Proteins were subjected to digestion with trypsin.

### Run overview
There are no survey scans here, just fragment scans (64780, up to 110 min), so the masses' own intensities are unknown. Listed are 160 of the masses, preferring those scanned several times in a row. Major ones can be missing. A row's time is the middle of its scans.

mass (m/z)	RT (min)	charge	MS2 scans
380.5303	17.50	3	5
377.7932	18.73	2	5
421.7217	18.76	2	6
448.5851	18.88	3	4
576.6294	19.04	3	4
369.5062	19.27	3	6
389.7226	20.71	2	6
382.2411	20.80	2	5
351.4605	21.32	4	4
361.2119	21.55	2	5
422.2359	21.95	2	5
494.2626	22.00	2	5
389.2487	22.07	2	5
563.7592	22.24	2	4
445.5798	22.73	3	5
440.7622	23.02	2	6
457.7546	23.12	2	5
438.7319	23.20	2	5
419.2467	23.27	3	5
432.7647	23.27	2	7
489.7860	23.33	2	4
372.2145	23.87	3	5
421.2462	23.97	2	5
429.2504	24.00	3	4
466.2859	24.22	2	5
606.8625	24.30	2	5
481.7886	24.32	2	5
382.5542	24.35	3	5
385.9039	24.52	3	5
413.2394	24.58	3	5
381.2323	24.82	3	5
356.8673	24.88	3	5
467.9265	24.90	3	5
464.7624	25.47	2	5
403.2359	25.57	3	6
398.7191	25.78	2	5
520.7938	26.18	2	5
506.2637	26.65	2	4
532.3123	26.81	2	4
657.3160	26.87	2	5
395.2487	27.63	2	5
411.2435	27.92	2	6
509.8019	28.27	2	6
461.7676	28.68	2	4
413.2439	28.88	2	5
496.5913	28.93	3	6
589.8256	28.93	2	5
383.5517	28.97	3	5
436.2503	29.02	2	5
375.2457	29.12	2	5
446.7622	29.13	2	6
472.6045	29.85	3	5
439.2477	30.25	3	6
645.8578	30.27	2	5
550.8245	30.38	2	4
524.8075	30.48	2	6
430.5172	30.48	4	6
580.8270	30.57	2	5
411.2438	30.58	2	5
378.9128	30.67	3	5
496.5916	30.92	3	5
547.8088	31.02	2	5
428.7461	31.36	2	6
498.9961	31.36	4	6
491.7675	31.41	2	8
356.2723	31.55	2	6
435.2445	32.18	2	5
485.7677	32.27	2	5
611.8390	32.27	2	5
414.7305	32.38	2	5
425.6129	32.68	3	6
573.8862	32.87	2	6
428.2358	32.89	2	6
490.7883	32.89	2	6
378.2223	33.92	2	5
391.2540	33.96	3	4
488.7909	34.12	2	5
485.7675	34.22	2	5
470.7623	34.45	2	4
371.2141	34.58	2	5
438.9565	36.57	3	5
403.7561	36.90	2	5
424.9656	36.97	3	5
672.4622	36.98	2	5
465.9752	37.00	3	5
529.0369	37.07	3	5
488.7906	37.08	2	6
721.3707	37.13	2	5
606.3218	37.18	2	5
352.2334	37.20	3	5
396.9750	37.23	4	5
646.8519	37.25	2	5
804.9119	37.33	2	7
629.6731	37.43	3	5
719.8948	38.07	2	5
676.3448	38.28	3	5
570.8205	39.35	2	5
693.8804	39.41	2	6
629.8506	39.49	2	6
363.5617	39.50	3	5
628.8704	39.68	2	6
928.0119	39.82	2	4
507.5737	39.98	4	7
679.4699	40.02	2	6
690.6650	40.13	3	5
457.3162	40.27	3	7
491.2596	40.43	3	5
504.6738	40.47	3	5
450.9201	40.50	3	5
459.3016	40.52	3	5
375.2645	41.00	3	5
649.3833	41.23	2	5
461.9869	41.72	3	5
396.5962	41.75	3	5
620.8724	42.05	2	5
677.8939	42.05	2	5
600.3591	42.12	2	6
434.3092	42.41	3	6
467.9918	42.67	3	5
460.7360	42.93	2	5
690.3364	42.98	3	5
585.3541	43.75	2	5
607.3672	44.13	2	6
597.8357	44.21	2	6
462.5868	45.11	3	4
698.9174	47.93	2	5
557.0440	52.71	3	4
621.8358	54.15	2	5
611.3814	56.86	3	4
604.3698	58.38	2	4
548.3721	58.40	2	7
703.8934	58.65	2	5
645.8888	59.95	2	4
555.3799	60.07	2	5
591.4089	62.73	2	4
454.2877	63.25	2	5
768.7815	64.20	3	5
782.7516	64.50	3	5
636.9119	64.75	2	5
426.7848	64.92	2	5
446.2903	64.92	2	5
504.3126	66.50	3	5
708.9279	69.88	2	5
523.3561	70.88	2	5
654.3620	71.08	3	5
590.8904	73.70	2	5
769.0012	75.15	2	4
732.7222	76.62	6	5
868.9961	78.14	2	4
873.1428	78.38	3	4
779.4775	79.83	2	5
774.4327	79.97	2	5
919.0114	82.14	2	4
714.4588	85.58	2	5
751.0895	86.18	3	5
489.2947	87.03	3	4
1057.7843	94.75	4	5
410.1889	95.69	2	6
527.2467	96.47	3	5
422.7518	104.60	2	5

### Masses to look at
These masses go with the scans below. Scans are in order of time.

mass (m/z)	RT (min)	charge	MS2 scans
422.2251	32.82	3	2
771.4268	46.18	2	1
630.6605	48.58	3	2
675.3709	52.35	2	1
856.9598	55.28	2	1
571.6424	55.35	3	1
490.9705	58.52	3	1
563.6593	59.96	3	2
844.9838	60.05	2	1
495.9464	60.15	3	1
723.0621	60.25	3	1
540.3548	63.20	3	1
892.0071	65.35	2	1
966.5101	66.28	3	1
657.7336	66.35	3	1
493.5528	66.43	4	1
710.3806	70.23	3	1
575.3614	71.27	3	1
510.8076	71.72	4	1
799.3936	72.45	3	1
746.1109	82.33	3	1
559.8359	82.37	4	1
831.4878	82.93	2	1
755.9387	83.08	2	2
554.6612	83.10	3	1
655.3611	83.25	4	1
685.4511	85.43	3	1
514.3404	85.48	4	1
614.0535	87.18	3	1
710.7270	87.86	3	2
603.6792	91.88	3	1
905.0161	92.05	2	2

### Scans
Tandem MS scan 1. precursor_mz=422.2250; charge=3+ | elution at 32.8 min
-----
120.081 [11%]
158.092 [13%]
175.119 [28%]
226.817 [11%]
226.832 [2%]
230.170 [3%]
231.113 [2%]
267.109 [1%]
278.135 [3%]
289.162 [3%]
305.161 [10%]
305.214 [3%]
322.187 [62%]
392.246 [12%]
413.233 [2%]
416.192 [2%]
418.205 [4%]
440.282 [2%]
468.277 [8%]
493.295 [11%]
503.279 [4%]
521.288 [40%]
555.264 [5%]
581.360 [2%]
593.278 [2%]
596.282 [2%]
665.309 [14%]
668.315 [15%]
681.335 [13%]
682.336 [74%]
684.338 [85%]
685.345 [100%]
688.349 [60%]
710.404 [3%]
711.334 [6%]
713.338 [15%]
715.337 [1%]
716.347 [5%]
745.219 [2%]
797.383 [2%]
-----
Candidate sequences:
1. [+304.2071]-YLEHENR [probable]
Ions assigned: 158.092 y1-NH3; 175.119 y1; 278.135 y4^2; 289.162 y2; 305.214 whole tag; 418.205 y3; 440.282 a1; 468.277 b1; 555.264 y4; 581.360 b2; 710.404 b3; 797.383 y6

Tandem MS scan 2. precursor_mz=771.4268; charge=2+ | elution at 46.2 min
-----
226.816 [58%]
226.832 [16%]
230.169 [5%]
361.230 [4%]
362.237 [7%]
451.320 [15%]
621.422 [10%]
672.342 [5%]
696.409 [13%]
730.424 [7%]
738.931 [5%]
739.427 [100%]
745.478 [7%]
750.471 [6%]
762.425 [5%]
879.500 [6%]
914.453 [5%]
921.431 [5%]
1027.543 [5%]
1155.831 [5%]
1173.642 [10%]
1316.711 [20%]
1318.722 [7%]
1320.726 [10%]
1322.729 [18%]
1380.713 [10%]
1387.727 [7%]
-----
Candidate sequences:
1. [+304.2071]-GPGM[+15.9949]EEGLK[+304.2071] [probable]
Ions assigned: 362.237 b1; 451.320 y1; 621.422 y3; 739.427 p-CH4SO^2; 750.471 y4; 762.425 p-H2O^2; 879.500 y5; 914.453 b7-CH4SO; 921.431 b6; 1027.543 b8-CH4SO

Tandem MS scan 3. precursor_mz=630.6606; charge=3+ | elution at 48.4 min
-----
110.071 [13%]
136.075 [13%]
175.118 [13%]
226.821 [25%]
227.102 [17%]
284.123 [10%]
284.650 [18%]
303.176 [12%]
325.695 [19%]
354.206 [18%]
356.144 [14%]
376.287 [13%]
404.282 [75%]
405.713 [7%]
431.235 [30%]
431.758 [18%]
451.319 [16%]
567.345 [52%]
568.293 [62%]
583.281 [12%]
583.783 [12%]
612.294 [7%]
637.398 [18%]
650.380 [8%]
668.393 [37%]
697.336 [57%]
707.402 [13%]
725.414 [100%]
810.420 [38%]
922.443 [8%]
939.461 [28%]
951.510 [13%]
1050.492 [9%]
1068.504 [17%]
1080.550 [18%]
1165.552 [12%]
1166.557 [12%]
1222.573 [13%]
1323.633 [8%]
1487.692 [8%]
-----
Candidate sequences:
1. [+304.2071]-VYTGPEELEHQQR [secure]
Ions assigned: 110.071 immonium H; 136.075 immonium Y; 175.118 y1; 227.102 internal PE; 284.123 internal GPE; 284.650 y4^2; 303.176 y2; 356.144 internal PEE; 376.287 a1; 404.282 b1; 405.713 y6^2; 431.235 y3; 567.345 b2; 568.293 y4; 583.281 y9^2; 583.783 y9^2 M+1; 650.380 b3-H2O; 668.393 b3; 697.336 y5; 707.402 b4-H2O; 725.414 b4; 810.420 y6; 922.443 y7-NH3; 939.461 y7; 951.510 b6; 1050.492 y8-H2O; 1068.504 y8; 1080.550 b7; 1165.552 y9; 1166.557 y9 M+1; 1222.573 y10; 1323.633 y11

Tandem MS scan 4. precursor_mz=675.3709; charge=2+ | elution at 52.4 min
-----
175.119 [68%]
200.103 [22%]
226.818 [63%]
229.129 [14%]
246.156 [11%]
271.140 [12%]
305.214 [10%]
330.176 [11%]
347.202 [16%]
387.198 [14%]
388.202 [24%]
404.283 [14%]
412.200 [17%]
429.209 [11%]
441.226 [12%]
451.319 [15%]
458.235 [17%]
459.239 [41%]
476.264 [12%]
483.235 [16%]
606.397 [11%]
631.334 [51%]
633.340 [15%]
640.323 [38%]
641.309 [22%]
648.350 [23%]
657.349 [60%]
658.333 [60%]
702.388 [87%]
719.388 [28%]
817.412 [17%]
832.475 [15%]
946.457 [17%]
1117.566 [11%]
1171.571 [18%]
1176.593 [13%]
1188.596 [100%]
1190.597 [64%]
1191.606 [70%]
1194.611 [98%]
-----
Candidate sequences:
1. [+304.2071]-LDELNNTAR [favoured]
Ions assigned: 175.119 y1; 229.129 y2-NH3; 246.156 y2; 305.214 whole tag; 330.176 y3-NH3; 347.202 y3; 817.412 y7

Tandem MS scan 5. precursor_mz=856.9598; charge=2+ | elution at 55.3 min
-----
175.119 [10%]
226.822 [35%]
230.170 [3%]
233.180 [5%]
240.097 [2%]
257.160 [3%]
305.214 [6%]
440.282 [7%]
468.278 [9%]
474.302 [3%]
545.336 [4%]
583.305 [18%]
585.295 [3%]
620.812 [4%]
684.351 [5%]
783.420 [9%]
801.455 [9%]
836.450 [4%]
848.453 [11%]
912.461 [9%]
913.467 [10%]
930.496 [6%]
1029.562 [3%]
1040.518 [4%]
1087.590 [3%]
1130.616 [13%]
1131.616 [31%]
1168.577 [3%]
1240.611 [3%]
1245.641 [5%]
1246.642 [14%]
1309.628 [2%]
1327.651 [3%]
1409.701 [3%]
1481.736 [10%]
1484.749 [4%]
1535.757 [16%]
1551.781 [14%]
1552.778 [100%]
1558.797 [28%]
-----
Candidate sequences:
1. [+304.2071]-YDTVEQQASIVR [secure]
Ions assigned: 175.119 y1; 257.160 y2-NH3; 305.214 whole tag; 440.282 a1; 468.278 b1; 474.302 y4; 545.336 y5; 583.305 b2; 684.351 b3; 783.420 b4; 801.455 y7; 848.453 p-NH3^2; 912.461 b5; 913.467 y8-NH3; 930.496 y8; 1029.562 y9; 1040.518 b6; 1130.616 y10; 1168.577 b7; 1245.641 y11; 1309.628 b9-NH3

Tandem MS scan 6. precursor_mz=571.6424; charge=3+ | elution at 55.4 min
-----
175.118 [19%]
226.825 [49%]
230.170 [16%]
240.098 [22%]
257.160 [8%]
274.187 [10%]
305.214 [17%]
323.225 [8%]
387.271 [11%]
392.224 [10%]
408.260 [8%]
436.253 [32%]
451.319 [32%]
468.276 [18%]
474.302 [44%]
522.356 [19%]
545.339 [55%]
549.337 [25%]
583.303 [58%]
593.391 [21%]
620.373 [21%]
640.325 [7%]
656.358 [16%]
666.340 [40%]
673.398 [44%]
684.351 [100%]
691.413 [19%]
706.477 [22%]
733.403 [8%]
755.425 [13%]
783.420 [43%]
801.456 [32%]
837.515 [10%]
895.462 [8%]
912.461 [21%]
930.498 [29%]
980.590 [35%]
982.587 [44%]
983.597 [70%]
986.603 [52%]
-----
The same neutral mass as scan 5, at another charge and at about the same time. Recurring here: that scan's b3, b4, b5, y1, y4, y5, y7 and y8.
Candidate sequences:
1. [+304.2071]-YDTVEQQASIVR [secure]
Ions assigned: 175.118 y1; 257.160 y2-NH3; 274.187 y2; 305.214 whole tag; 387.271 y3; 392.224 y7-H2O^2; 468.276 b1; 474.302 y4; 545.339 y5; 583.303 b2; 656.358 a3; 666.340 b3-H2O; 673.398 y6; 684.351 b3; 755.425 a4; 783.420 b4; 801.456 y7; 912.461 b5; 930.498 y8

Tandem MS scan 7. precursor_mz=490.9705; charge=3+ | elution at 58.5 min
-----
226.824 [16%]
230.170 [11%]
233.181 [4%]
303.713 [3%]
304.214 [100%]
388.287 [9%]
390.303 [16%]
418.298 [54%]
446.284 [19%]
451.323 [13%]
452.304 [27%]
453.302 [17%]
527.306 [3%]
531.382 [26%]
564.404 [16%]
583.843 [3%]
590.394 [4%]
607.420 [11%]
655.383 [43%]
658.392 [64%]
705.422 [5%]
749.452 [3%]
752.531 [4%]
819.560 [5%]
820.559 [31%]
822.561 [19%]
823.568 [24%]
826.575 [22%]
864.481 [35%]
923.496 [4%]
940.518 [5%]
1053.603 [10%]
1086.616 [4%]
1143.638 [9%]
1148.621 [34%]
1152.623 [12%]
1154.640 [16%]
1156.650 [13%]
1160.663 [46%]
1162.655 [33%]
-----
Candidate sequences:
1. [+304.2071]-ILSMDK[+304.2071]R [probable]
Ions assigned: 304.214 y2^2; 390.303 a1; 418.298 b1; 527.306 y6^2; 531.382 b2; 590.394 y2-NH3; 607.420 y2; 705.422 y3-NH3; 749.452 b4; 864.481 b5; 923.496 y5-NH3; 940.518 y5; 1053.603 y6

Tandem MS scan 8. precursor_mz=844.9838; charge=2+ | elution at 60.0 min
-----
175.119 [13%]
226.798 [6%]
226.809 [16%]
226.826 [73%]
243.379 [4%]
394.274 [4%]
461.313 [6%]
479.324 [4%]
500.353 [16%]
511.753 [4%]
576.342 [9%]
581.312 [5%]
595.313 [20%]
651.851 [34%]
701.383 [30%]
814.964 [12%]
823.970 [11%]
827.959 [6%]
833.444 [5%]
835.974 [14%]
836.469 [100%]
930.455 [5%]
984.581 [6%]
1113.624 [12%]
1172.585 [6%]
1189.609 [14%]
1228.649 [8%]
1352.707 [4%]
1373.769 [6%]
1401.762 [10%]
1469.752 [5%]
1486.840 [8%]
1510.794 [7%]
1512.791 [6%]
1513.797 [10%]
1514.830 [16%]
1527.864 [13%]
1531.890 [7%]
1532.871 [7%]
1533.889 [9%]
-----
Candidate sequences:
1. [+304.2071]-RDEQNLELVLR [secure]
Ions assigned: 175.119 y1; 461.313 b1; 500.353 y4; 576.342 b2; 595.313 b7^2; 651.851 b8^2; 701.383 b9^2; 833.444 b4; 835.974 p-H2O^2; 836.469 p-NH3^2; 930.455 b5-NH3; 984.581 y8; 1113.624 y9; 1172.585 b7-NH3; 1189.609 b7; 1228.649 y10; 1373.769 a9; 1401.762 b9

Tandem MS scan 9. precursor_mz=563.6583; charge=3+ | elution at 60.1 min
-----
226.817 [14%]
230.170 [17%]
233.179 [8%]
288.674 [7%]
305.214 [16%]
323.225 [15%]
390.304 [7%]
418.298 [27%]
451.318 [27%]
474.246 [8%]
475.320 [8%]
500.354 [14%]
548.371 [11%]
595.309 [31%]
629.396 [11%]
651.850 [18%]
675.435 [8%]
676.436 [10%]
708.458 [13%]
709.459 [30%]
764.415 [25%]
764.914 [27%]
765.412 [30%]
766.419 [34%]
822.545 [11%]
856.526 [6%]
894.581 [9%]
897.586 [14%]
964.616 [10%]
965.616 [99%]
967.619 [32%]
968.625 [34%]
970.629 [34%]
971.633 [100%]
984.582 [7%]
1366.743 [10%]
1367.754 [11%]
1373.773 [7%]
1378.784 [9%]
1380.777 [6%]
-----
Same neutral mass as scan 8, at another charge and at about the same time. Recurring here: scan 8's b7^2, b8^2, y4 and y8.
Candidate sequences:
1. [+304.2071]-RDEQNLELVLR [probable]
Ions assigned: 288.674 b2^2; 305.214 whole tag; 474.246 b5^2; 500.354 y4; 595.309 b7^2; 629.396 y5; 651.850 b8^2; 856.526 y7; 984.582 y8

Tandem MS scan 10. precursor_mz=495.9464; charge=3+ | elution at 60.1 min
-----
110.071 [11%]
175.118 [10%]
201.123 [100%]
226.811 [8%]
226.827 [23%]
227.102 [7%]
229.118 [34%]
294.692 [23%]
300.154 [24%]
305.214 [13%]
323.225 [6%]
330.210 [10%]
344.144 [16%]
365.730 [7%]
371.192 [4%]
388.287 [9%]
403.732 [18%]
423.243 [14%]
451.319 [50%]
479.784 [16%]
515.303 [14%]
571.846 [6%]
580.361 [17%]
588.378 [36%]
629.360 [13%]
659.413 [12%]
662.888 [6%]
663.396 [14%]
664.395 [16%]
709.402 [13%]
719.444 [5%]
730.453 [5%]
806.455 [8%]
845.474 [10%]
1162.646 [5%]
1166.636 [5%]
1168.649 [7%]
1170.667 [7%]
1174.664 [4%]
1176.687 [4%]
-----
Candidate sequences:
1. DIDLALDAAHK[+304.2071] [secure]
Ions assigned: 110.071 immonium H; 201.123 a2; 229.118 b2; 294.692 y2^2; 300.154 internal DLA; 305.214 whole tag; 330.210 y3^2; 344.144 b3; 365.730 y4^2; 371.192 internal ALDA; 423.243 y5^2; 451.319 y1; 479.784 y6^2; 515.303 y7^2; 571.846 y8^2; 588.378 y2; 629.360 y9^2; 659.413 y3; 730.453 y4; 845.474 y5

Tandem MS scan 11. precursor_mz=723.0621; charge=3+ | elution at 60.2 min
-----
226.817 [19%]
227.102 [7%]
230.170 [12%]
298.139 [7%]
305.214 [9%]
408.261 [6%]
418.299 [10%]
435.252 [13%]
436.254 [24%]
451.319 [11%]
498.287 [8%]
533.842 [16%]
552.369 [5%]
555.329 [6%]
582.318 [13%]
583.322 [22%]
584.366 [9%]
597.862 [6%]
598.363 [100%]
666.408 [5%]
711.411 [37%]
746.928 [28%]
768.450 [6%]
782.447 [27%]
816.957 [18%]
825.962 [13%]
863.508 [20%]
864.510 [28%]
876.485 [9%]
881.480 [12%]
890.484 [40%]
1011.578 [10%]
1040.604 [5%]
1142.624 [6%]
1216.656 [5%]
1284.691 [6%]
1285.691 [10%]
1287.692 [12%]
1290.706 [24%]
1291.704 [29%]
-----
Candidate sequences:
1. [+304.2071]-LSEK[+304.2071]EPEAASELNAA [secure]
Ions assigned: 227.102 internal EP; 298.139 internal PEA; 305.214 whole tag; 418.299 b1; 533.842 b4^2; 598.363 b5^2; 711.411 b7^2; 746.928 b8^2; 782.447 b9^2; 816.957 b10-H2O^2; 825.962 b10^2; 881.480 b11-H2O^2; 890.484 b11^2

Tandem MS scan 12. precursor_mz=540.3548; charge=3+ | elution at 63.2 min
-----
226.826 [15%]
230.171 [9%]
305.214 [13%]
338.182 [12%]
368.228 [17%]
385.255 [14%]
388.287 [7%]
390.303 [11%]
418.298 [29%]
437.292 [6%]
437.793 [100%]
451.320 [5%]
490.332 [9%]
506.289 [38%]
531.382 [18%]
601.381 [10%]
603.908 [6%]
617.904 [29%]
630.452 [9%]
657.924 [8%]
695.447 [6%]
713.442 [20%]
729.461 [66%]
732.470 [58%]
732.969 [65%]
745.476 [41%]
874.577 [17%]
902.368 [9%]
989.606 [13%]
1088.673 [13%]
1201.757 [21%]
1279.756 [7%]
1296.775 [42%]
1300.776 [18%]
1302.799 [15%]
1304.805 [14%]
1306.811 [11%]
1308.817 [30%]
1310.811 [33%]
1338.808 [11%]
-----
Candidate sequences:
1. [+304.2071]-ILVDGK[+304.2071]PLR [secure]
Ions assigned: 305.214 whole tag; 368.228 y3-NH3; 385.255 y3; 390.303 a1; 418.298 b1; 437.793 y5^2; 531.382 b2; 601.381 y8^2; 617.904 b6^2; 630.452 b3; 745.476 b4; 874.577 y5; 989.606 y6; 1088.673 y7; 1201.757 y8

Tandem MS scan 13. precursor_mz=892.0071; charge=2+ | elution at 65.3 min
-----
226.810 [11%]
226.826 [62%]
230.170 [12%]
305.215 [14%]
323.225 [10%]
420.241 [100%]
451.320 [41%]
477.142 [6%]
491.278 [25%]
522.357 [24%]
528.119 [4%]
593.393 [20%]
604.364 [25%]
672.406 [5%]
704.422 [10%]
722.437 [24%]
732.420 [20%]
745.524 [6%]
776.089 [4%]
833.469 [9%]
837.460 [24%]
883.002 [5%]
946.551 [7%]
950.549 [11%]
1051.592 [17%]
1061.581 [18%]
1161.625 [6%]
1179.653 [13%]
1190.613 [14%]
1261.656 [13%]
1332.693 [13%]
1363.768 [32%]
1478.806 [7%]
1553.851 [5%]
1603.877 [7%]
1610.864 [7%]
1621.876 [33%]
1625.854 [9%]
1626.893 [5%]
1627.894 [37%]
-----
Candidate sequences:
1. [+304.2071]-N[+0.9840]AIQTLDEAAK[+304.2071] [secure]
Ions assigned: 305.215 whole tag; 420.241 b1; 451.320 y1; 491.278 b2; 522.357 y2; 593.393 y3; 604.364 b3; 704.422 y4-H2O; 722.437 y4; 732.420 b4; 833.469 b5; 837.460 y5; 883.002 p-H2O^2; 946.551 b6; 950.549 y6; 1051.592 y7; 1061.581 b7; 1179.653 y8; 1190.613 b8; 1261.656 b9; 1332.693 b10; 1363.768 y10

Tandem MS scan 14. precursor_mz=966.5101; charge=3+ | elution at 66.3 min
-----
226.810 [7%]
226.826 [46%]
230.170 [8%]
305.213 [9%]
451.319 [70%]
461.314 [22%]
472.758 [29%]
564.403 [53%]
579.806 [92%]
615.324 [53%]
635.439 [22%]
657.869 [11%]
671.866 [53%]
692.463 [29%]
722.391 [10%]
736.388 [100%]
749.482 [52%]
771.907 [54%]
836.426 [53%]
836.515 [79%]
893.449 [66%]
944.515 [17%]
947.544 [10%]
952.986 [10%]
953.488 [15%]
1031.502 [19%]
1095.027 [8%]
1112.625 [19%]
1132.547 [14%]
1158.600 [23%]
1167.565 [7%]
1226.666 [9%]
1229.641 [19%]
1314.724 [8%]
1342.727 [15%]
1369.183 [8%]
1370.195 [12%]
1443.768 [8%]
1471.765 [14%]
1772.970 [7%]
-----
Candidate sequences:
1. [+304.2071]-RPPSSDVDAIEAENFESGGALK[+304.2071] [secure]
Ions assigned: 305.213 whole tag; 451.319 y1; 461.314 b1; 472.758 b6^2; 564.403 y2; 579.806 b8^2; 615.324 b9^2; 635.439 y3; 671.866 b10^2; 692.463 y4; 736.388 b11^2; 749.482 y5; 771.907 b12^2; 836.426 b13^2; 836.515 y6; 893.449 b14^2; 944.515 b6; 947.544 y7-H2O; 1031.502 b16^2; 1112.625 y8; 1158.600 b8; 1167.565 b20^2; 1226.666 y9; 1229.641 b9; 1314.724 a10; 1342.727 b10; 1443.768 a11; 1471.765 b11

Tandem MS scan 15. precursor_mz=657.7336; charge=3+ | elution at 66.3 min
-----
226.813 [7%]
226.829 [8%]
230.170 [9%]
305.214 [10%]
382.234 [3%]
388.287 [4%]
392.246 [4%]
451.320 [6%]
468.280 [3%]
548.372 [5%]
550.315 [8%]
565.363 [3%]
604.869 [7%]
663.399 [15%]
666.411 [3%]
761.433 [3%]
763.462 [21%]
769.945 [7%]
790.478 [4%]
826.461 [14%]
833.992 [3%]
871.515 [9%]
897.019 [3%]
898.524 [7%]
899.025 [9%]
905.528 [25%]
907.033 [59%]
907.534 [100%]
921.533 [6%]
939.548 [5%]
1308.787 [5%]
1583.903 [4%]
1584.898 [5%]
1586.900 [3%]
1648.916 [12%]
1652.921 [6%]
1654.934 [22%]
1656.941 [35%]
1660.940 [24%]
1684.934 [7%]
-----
Candidate sequences:
1. [+304.2071]-SSAIYLLRPTNK[+304.2071] [secure]
Ions assigned: 305.214 whole tag; 382.234 y4^2; 392.246 b1; 451.320 y1; 550.315 b3; 565.363 y2; 604.869 b8^2; 663.399 b4; 666.411 y3; 763.462 y4; 790.478 y11^2; 826.461 b5; 921.533 b6-H2O; 939.548 b6; 1308.787 y8

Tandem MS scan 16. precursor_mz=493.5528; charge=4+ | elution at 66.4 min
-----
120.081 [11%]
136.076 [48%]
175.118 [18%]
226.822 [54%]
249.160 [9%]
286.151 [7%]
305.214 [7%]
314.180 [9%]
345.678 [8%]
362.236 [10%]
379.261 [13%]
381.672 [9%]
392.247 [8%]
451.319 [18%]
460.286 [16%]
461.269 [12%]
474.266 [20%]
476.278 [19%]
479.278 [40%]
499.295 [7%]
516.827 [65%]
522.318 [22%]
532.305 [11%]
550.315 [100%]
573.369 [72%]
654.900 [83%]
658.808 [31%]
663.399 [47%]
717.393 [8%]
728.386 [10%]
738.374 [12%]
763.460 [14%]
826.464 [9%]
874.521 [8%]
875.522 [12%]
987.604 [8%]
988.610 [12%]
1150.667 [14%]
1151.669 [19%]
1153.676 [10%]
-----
Same neutral mass as scan 15, in a different charge state and at about the same time. The peaks in common include that scan's b1, b3, b4, b5, y1 and y4.
Candidate sequences:
1. [+304.2071]-SSAIYLLRPTNK[+304.2071] [secure]
Ions assigned: 136.076 immonium Y; 305.214 whole tag; 392.247 b1; 451.319 y1; 460.286 y5^2; 461.269 b2-H2O; 479.278 b2; 516.827 y6^2; 522.318 a3; 532.305 b3-H2O; 550.315 b3; 573.369 y7^2; 654.900 y8^2; 663.399 b4; 763.460 y4; 826.464 b5

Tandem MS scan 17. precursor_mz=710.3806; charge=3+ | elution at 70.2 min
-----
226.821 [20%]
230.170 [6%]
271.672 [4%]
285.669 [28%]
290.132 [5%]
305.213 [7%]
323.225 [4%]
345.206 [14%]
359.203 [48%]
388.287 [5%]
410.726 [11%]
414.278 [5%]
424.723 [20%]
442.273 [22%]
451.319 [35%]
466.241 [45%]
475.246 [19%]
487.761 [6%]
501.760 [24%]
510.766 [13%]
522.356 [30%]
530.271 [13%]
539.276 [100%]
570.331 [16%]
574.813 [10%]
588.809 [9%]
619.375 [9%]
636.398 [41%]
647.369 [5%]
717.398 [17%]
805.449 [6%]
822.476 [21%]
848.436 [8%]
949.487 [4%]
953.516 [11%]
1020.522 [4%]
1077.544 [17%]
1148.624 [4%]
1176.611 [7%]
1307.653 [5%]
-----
Candidate sequences:
1. [+304.2071]-HQFMTAGVMWNAK[+304.2071] [secure]
Ions assigned: 285.669 b2^2; 305.213 whole tag; 359.203 b3^2; 414.278 a1; 424.723 b4^2; 442.273 b1; 451.319 y1; 466.241 b5-H2O^2; 475.246 b5^2; 501.760 b6-H2O^2; 510.766 b6^2; 522.356 y2; 530.271 b7-H2O^2; 539.276 b7^2; 570.331 b2; 588.809 b8^2; 619.375 y3-NH3; 636.398 y3; 717.398 b3; 805.449 y4-NH3; 822.476 y4; 848.436 b4; 949.487 b5; 953.516 y5; 1020.522 b6; 1077.544 b7; 1148.624 a8; 1176.611 b8; 1307.653 b9

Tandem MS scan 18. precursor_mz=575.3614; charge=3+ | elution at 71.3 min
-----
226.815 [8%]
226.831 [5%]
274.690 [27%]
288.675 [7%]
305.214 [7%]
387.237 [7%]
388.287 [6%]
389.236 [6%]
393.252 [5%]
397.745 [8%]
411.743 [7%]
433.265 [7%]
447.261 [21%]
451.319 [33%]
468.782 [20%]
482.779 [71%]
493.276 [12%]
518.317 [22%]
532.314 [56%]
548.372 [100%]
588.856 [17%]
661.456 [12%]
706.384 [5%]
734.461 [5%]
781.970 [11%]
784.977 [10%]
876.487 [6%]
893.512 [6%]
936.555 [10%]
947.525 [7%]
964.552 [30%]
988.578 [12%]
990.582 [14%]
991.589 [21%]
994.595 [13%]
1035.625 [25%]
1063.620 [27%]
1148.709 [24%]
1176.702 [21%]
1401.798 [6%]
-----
Candidate sequences:
1. [+304.2071]-RDFVAAVLPK[+304.2071] [secure]
Ions assigned: 274.690 y2^2; 288.675 b2^2; 305.214 whole tag; 411.743 b4^2; 447.261 b5^2; 451.319 y1; 482.779 b6^2; 532.314 b7^2; 548.372 y2; 588.856 b8^2; 661.456 y3; 706.384 b3-NH3; 876.487 b5-NH3; 893.512 b5; 936.555 a6; 947.525 b6-NH3; 964.552 b6; 1035.625 a7; 1063.620 b7; 1148.709 a8; 1176.702 b8

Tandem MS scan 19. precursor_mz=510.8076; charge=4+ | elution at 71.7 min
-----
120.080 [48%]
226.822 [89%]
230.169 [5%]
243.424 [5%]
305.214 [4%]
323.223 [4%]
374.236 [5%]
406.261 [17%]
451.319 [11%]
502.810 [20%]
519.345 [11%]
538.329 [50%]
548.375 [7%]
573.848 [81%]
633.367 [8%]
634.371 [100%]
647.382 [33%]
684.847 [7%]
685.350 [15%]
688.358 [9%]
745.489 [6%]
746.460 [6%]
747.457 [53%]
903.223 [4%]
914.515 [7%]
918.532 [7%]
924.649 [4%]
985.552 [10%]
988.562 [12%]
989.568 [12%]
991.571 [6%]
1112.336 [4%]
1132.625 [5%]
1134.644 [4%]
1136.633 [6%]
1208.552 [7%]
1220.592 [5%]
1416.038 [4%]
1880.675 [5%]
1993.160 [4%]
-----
Candidate sequences:
1. [+304.2071]-TIDIFAATRPQAK[+304.2071] [secure]
Ions assigned: 120.080 immonium F; 305.214 whole tag; 374.236 y4^2; 406.261 b1; 451.319 y1; 502.810 y6^2; 519.345 b2; 538.329 y7^2; 573.848 y8^2; 634.371 b3; 647.382 b9^2; 747.457 b4

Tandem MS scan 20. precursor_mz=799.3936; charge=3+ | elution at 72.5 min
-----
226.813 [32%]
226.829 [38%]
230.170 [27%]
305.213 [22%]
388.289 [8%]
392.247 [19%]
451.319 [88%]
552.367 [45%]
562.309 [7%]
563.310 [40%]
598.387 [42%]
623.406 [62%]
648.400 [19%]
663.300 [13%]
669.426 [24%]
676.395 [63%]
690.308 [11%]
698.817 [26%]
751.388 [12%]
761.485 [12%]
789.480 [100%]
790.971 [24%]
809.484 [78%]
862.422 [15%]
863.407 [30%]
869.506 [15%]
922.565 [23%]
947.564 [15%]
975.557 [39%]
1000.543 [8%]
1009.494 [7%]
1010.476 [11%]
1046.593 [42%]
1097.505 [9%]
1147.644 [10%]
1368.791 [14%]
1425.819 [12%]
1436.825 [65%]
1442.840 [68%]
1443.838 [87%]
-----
Candidate sequences:
1. [+304.2071]-QEDAN[+0.9840]FSNNAMAEAFK[+304.2071] [favoured]
2. [+304.2071]-Q[+0.9840]EDANFSNNAMAEAFK[+304.2071] [outside chance]
Localization is not certain.
Ions assigned, taking the likeliest candidate: 305.213 whole tag; 451.319 y1; 562.309 b2; 598.387 y2; 669.426 y3; 863.407 b5; 869.506 y5; 1000.543 y6; 1010.476 b6; 1097.505 b7

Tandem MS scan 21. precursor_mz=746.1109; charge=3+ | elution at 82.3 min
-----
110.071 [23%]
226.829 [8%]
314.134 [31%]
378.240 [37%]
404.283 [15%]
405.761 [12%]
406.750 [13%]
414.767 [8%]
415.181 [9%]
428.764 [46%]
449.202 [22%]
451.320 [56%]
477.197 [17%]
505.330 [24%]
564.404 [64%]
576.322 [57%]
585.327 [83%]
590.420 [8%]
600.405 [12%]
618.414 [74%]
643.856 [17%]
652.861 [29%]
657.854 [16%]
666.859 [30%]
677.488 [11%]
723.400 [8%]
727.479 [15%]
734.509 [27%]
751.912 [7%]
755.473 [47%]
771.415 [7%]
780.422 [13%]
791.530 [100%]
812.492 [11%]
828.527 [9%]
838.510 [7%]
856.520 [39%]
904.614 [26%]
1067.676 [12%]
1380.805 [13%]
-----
Candidate sequences:
1. [+304.2071]-VTLHTPTDYIGGILK[+304.2071] [secure]
Ions assigned: 110.071 immonium H; 314.134 internal PTD; 378.240 b4^2; 404.283 b1; 415.181 internal TPTD; 428.764 b5^2; 449.202 internal DYIG; 451.320 y1; 477.197 internal PTDY; 505.330 b2; 564.404 y2; 576.322 b8-H2O^2; 585.327 b8^2; 590.420 a3; 600.405 b3-H2O; 618.414 b3; 657.854 b9-H2O^2; 666.859 b9^2; 677.488 y3; 723.400 b10^2; 727.479 a4; 734.509 y4; 751.912 b11^2; 755.473 b4; 771.415 b12-H2O^2; 780.422 b12^2; 791.530 y5; 828.527 a5; 838.510 b5-H2O; 856.520 b5; 904.614 y6; 1067.676 y7; 1380.805 y10

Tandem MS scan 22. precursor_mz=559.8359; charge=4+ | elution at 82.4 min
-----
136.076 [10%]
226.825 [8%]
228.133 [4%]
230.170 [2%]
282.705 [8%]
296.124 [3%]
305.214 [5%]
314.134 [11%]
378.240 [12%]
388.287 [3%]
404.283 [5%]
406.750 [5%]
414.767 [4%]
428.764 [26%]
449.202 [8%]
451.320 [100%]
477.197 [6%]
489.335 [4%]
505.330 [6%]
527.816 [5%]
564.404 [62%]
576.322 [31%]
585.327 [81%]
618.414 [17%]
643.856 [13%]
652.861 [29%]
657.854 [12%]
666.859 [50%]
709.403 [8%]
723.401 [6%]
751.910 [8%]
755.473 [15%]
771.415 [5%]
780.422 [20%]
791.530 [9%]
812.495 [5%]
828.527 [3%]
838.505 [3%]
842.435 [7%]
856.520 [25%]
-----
Same neutral mass as scan 21, in a different charge state and at about the same time. The peaks in common include scan 21's b8^2, b9^2, b10^2, b11^2, b12^2, y1, y2 and y5.
Candidate sequences:
1. [+304.2071]-VTLHTPTDYIGGILK[+304.2071] [secure]
Ions assigned: 136.076 immonium Y; 228.133 internal IGG; 282.705 y2^2; 296.124 internal PTD-H2O; 305.214 whole tag; 314.134 internal PTD; 378.240 b4^2; 404.283 b1; 428.764 b5^2; 449.202 internal DYIG; 451.320 y1; 477.197 internal PTDY; 505.330 b2; 527.816 b7^2; 564.404 y2; 576.322 b8-H2O^2; 585.327 b8^2; 618.414 b3; 657.854 b9-H2O^2; 666.859 b9^2; 723.401 b10^2; 751.910 b11^2; 755.473 b4; 771.415 b12-H2O^2; 780.422 b12^2; 791.530 y5; 828.527 a5; 838.505 b5-H2O; 856.520 b5

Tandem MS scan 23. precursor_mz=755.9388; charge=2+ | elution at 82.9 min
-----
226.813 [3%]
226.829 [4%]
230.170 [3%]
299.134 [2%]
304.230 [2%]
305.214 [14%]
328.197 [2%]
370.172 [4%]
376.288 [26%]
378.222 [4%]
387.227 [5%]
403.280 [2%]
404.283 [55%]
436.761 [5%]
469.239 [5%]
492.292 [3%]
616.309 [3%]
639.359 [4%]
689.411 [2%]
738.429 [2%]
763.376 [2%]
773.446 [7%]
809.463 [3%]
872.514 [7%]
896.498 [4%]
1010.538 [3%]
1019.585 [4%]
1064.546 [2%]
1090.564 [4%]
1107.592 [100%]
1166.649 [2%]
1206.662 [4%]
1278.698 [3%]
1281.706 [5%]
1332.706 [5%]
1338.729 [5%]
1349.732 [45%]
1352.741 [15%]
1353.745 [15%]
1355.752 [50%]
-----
Candidate sequences:
1. [+304.2071]-VPNSAVFFLGR [secure]
Ions assigned: 299.134 internal PNS; 305.214 whole tag; 328.197 y3-NH3; 370.172 internal PNSA; 376.288 a1; 404.283 b1; 469.239 internal PNSAV; 492.292 y4; 616.309 internal PNSAVF; 639.359 y5; 738.429 y6; 773.446 b5; 809.463 y7; 872.514 b6; 896.498 y8; 1010.538 y9; 1019.585 b7; 1090.564 y10-NH3; 1107.592 y10; 1166.649 b8

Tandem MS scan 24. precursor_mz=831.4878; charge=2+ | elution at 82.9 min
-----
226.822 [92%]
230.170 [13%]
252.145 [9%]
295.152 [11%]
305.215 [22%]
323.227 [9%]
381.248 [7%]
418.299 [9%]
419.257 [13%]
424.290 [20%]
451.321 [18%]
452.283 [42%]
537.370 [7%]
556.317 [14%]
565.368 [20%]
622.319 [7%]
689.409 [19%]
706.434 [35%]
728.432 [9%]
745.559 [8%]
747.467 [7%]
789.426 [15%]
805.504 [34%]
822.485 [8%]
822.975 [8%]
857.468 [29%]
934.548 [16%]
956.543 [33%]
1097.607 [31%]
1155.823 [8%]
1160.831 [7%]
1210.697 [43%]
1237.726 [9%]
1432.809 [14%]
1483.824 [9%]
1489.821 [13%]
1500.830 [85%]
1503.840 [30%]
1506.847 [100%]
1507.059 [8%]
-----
Candidate sequences:
1. [+304.2071]-FIYEVPLALHR [secure]
Ions assigned: 295.152 y2-NH3; 305.215 whole tag; 381.248 internal VPLA; 424.290 a1; 452.283 b1; 537.370 a2; 565.368 b2; 689.409 y6-NH3; 706.434 y6; 728.432 b3; 805.504 y7; 822.485 p-H2O^2; 822.975 p-NH3^2; 857.468 b4; 934.548 y8; 956.543 b5; 1097.607 y9; 1210.697 y10; 1237.726 b8

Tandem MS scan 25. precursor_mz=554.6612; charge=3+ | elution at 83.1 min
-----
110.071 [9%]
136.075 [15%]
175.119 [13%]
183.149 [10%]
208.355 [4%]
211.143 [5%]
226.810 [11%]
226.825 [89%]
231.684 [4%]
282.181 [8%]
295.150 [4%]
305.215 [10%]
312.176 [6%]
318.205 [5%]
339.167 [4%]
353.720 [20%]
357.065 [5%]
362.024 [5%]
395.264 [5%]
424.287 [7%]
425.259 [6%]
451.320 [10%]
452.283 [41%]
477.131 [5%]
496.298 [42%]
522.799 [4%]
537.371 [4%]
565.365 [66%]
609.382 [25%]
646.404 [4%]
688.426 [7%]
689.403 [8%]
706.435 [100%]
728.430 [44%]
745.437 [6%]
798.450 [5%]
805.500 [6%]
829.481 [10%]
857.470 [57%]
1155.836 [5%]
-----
Same neutral mass as scan 24, in a different charge state and at about the same time. Shared peaks include that scan's b1, b2, b3, b4, y6 and y7.
Candidate sequences:
1. [+304.2071]-FIYEVPLALHR [secure]
Ions assigned: 110.071 immonium H; 136.075 immonium Y; 175.119 y1; 183.149 internal PL-CO; 211.143 internal PL; 282.181 internal PLA; 295.150 y2-NH3; 305.215 whole tag; 312.176 y2; 353.720 y6^2; 395.264 internal PLAL; 424.287 a1; 425.259 y3; 452.283 b1; 496.298 y4; 537.371 a2; 565.365 b2; 609.382 y5; 689.403 y6-NH3; 706.435 y6; 728.430 b3; 805.500 y7; 829.481 a4; 857.470 b4

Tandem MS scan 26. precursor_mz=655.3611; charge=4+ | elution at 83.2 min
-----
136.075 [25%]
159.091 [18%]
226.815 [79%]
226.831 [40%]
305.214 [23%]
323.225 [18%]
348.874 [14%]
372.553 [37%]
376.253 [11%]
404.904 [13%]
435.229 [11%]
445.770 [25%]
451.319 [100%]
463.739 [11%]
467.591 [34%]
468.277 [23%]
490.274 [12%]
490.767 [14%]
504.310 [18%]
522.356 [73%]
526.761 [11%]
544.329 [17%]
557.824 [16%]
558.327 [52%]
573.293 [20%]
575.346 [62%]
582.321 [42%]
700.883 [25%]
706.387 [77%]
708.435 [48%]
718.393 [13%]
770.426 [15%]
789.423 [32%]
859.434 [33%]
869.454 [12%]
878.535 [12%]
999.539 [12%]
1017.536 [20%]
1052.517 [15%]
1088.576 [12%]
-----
Candidate sequences:
1. [+304.2071]-AQAMYGGSLLSTQQGLWAK[+304.2071] [secure]
Ions assigned: 136.075 immonium Y; 159.091 immonium W; 305.214 whole tag; 376.253 b1; 451.319 y1; 504.310 b2; 522.356 y2; 575.346 b3; 706.387 b4; 708.435 y3; 869.454 b5; 878.535 y5; 1052.517 b8-H2O

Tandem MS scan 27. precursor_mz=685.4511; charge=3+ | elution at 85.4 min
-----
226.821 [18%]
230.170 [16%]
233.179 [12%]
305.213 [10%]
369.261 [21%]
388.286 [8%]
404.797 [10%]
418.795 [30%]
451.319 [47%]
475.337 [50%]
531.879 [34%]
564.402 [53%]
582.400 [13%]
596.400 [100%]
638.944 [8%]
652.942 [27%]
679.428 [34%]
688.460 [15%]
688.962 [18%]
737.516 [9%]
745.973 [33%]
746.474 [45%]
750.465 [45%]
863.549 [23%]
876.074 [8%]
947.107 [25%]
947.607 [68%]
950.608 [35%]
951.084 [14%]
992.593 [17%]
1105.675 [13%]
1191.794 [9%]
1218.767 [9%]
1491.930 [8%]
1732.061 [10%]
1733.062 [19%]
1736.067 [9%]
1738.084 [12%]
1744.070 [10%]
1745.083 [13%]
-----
Candidate sequences:
1. [+304.2071]-K[+304.2071]VLLEIADLK[+304.2071] [secure]
Ions assigned: 305.213 whole tag; 369.261 b1^2; 418.795 b2^2; 451.319 y1; 475.337 b3^2; 531.879 b4^2; 564.402 y2; 596.400 b5^2; 652.942 b6^2; 679.428 y3; 688.460 b7^2; 688.962 b7^2 M+1; 737.516 b1; 745.973 b8^2; 746.474 b8^2 M+1; 750.465 y4; 863.549 y5; 992.593 y6; 1105.675 y7; 1191.794 b5; 1218.767 y8

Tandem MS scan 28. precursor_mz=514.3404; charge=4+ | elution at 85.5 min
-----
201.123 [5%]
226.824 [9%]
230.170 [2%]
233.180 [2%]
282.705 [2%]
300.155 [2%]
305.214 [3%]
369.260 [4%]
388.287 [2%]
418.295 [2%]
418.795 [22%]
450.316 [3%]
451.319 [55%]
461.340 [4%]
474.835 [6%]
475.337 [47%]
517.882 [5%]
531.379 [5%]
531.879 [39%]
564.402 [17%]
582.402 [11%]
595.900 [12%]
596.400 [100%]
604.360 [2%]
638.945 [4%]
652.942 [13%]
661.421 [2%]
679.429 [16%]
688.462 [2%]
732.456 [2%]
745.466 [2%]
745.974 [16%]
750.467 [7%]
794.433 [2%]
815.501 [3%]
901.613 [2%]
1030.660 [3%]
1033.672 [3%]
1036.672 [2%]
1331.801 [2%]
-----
Same neutral mass as scan 27, in a different charge state and at about the same time. Recurring here: scan 27's b5^2, b6^2, b7^2, b8^2, y1, y2, y3 and y4.
Candidate sequences:
1. [+304.2071]-K[+304.2071]VLLEIADLK[+304.2071] [secure]
Ions assigned: 282.705 y2^2; 300.155 internal IAD; 305.214 whole tag; 369.260 b1^2; 418.795 b2^2; 451.319 y1; 475.337 b3^2; 531.879 b4^2; 564.402 y2; 596.400 b5^2; 652.942 b6^2; 661.421 y3-H2O; 679.429 y3; 688.462 b7^2; 732.456 y4-H2O; 745.974 b8^2; 750.467 y4

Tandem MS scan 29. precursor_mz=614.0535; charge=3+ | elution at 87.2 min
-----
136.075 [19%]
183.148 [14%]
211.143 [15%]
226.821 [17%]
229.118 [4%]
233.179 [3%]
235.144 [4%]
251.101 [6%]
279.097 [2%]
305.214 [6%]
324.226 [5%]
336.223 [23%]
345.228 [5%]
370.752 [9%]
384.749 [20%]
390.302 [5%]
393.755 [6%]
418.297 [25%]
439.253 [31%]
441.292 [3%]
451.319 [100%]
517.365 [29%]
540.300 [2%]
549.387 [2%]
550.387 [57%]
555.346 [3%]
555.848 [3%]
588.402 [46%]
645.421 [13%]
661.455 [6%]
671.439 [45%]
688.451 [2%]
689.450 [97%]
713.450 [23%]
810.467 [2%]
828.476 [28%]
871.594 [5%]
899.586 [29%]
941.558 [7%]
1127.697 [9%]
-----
Candidate sequences:
1. [+304.2071]-LVATPLIDYVK[+304.2071] [secure]
Ions assigned: 136.075 immonium Y; 183.148 internal PL-CO; 211.143 internal PL; 229.118 internal ID; 251.101 internal DY-CO; 279.097 internal DY; 305.214 whole tag; 324.226 internal PLI; 390.302 a1; 418.297 b1; 439.253 internal PLID; 451.319 y1; 517.365 b2; 550.387 y2; 588.402 b3; 661.455 a4; 671.439 b4-H2O; 689.450 b4; 713.450 y3; 810.467 y4-H2O; 828.476 y4; 871.594 a6; 899.586 b6; 941.558 y5; 1127.697 b8

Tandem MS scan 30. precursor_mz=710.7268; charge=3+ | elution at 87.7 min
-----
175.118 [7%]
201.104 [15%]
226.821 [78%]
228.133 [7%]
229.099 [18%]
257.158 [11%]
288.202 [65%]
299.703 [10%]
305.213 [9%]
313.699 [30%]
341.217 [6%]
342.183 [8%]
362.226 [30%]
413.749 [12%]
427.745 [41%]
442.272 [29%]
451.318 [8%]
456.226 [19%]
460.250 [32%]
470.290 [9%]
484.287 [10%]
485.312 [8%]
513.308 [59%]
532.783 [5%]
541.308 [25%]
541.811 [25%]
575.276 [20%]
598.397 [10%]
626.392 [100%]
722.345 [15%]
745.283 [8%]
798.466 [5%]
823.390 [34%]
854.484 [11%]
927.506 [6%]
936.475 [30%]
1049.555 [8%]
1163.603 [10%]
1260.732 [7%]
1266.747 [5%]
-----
Candidate sequences:
1. [+304.2071]-HALPMINILTFDGDIR [secure]
Ions assigned: 175.118 y1; 201.104 internal PM-CO; 228.133 internal IN; 229.099 internal PM; 257.158 b2^2; 288.202 y2; 305.213 whole tag; 313.699 b3^2; 341.217 internal INI; 342.183 internal LPM; 362.226 b4^2; 427.745 b5^2; 442.272 b1; 456.226 internal PMIN; 460.250 y4; 484.287 b6^2; 485.312 a2; 513.308 b2; 541.308 b7^2; 541.811 b7^2 M+1; 575.276 y5; 598.397 a3; 626.392 b3; 722.345 y6; 823.390 y7; 854.484 b5; 936.475 y8; 1049.555 y9; 1163.603 y10

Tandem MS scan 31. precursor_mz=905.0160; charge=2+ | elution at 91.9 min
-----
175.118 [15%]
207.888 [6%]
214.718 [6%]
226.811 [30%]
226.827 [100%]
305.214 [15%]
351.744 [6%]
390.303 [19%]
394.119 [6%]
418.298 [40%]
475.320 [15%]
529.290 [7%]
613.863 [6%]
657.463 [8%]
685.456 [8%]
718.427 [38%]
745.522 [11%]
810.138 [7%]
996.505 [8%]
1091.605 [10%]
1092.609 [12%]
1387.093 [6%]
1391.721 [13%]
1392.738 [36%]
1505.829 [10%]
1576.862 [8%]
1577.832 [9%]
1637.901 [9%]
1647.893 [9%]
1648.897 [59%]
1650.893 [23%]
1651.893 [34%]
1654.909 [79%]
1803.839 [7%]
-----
Candidate sequences:
1. [+304.2071]-LGPIQYDLVSLMR [secure]
Ions assigned: 175.118 y1; 305.214 whole tag; 390.303 a1; 418.298 b1; 475.320 b2; 657.463 a4; 685.456 b4; 718.427 y6; 1091.605 b7; 1092.609 b7 M+1; 1391.721 y12

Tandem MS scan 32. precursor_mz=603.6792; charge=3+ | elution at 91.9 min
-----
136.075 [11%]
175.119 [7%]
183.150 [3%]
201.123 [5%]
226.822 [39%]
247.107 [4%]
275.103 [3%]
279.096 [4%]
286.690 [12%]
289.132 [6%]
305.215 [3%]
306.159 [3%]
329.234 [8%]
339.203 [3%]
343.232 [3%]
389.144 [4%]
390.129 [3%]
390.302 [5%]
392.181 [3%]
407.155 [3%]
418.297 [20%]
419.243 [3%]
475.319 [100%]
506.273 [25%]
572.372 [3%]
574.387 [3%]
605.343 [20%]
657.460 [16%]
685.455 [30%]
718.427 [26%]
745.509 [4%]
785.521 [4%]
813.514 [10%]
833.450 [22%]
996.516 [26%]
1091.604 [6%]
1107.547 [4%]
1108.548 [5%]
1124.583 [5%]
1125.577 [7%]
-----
The same neutral mass as scan 31, at another charge and at about the same time. Shared peaks include scan 31's b1, b2, b4, b7, y1 and y6.
Candidate sequences:
1. [+304.2071]-LGPIQYDLVSLMR [secure]
Ions assigned: 136.075 immonium Y; 175.119 y1; 201.123 internal SL; 279.096 internal YD; 289.132 y2-NH3; 305.215 whole tag; 306.159 y2; 339.203 internal PIQ; 390.302 a1; 392.181 internal YDL; 407.155 internal QYD; 418.297 b1; 419.243 y3; 475.319 b2; 506.273 y4; 572.372 b3; 605.343 y5; 657.460 a4; 685.455 b4; 718.427 y6; 785.521 a5; 813.514 b5; 833.450 y7; 996.516 y8; 1091.604 b7; 1107.547 y9-NH3; 1108.548 y9-NH3 M+1; 1124.583 y9; 1125.577 y9 M+1

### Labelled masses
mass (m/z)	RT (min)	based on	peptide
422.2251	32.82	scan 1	[+304.2071]-YLEHENR
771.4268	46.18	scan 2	[+304.2071]-GPGM[+15.9949]EEGLK[+304.2071]
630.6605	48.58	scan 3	[+304.2071]-VYTGPEELEHQQR
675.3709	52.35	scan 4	[+304.2071]-LDELNNTAR (uncertain)
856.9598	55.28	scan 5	[+304.2071]-YDTVEQQASIVR
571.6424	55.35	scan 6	[+304.2071]-YDTVEQQASIVR
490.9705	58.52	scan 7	[+304.2071]-ILSMDK[+304.2071]R
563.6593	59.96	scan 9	[+304.2071]-RDEQNLELVLR
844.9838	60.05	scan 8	[+304.2071]-RDEQNLELVLR
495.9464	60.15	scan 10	DIDLALDAAHK[+304.2071]
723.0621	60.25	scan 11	[+304.2071]-LSEK[+304.2071]EPEAASELNAA
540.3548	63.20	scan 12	[+304.2071]-ILVDGK[+304.2071]PLR
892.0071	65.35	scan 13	[+304.2071]-N[+0.9840]AIQTLDEAAK[+304.2071]
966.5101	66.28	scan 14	[+304.2071]-RPPSSDVDAIEAENFESGGALK[+304.2071]
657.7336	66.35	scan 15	[+304.2071]-SSAIYLLRPTNK[+304.2071]
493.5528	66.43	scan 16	[+304.2071]-SSAIYLLRPTNK[+304.2071]
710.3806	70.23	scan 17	[+304.2071]-HQFMTAGVMWNAK[+304.2071]
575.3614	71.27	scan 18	[+304.2071]-RDFVAAVLPK[+304.2071]
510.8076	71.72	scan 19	[+304.2071]-TIDIFAATRPQAK[+304.2071]
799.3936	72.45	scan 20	[+304.2071]-QEDAN[+0.9840]FSNNAMAEAFK[+304.2071] (site uncertain)
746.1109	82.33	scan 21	[+304.2071]-VTLHTPTDYIGGILK[+304.2071]
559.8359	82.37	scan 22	[+304.2071]-VTLHTPTDYIGGILK[+304.2071]
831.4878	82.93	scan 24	[+304.2071]-FIYEVPLALHR
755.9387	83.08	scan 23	[+304.2071]-VPNSAVFFLGR
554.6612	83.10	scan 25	[+304.2071]-FIYEVPLALHR
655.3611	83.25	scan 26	[+304.2071]-AQAMYGGSLLSTQQGLWAK[+304.2071]
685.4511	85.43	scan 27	[+304.2071]-K[+304.2071]VLLEIADLK[+304.2071]
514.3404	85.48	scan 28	[+304.2071]-K[+304.2071]VLLEIADLK[+304.2071]
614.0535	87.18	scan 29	[+304.2071]-LVATPLIDYVK[+304.2071]
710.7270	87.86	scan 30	[+304.2071]-HALPMINILTFDGDIR
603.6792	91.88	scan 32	[+304.2071]-LGPIQYDLVSLMR
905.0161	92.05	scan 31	[+304.2071]-LGPIQYDLVSLMR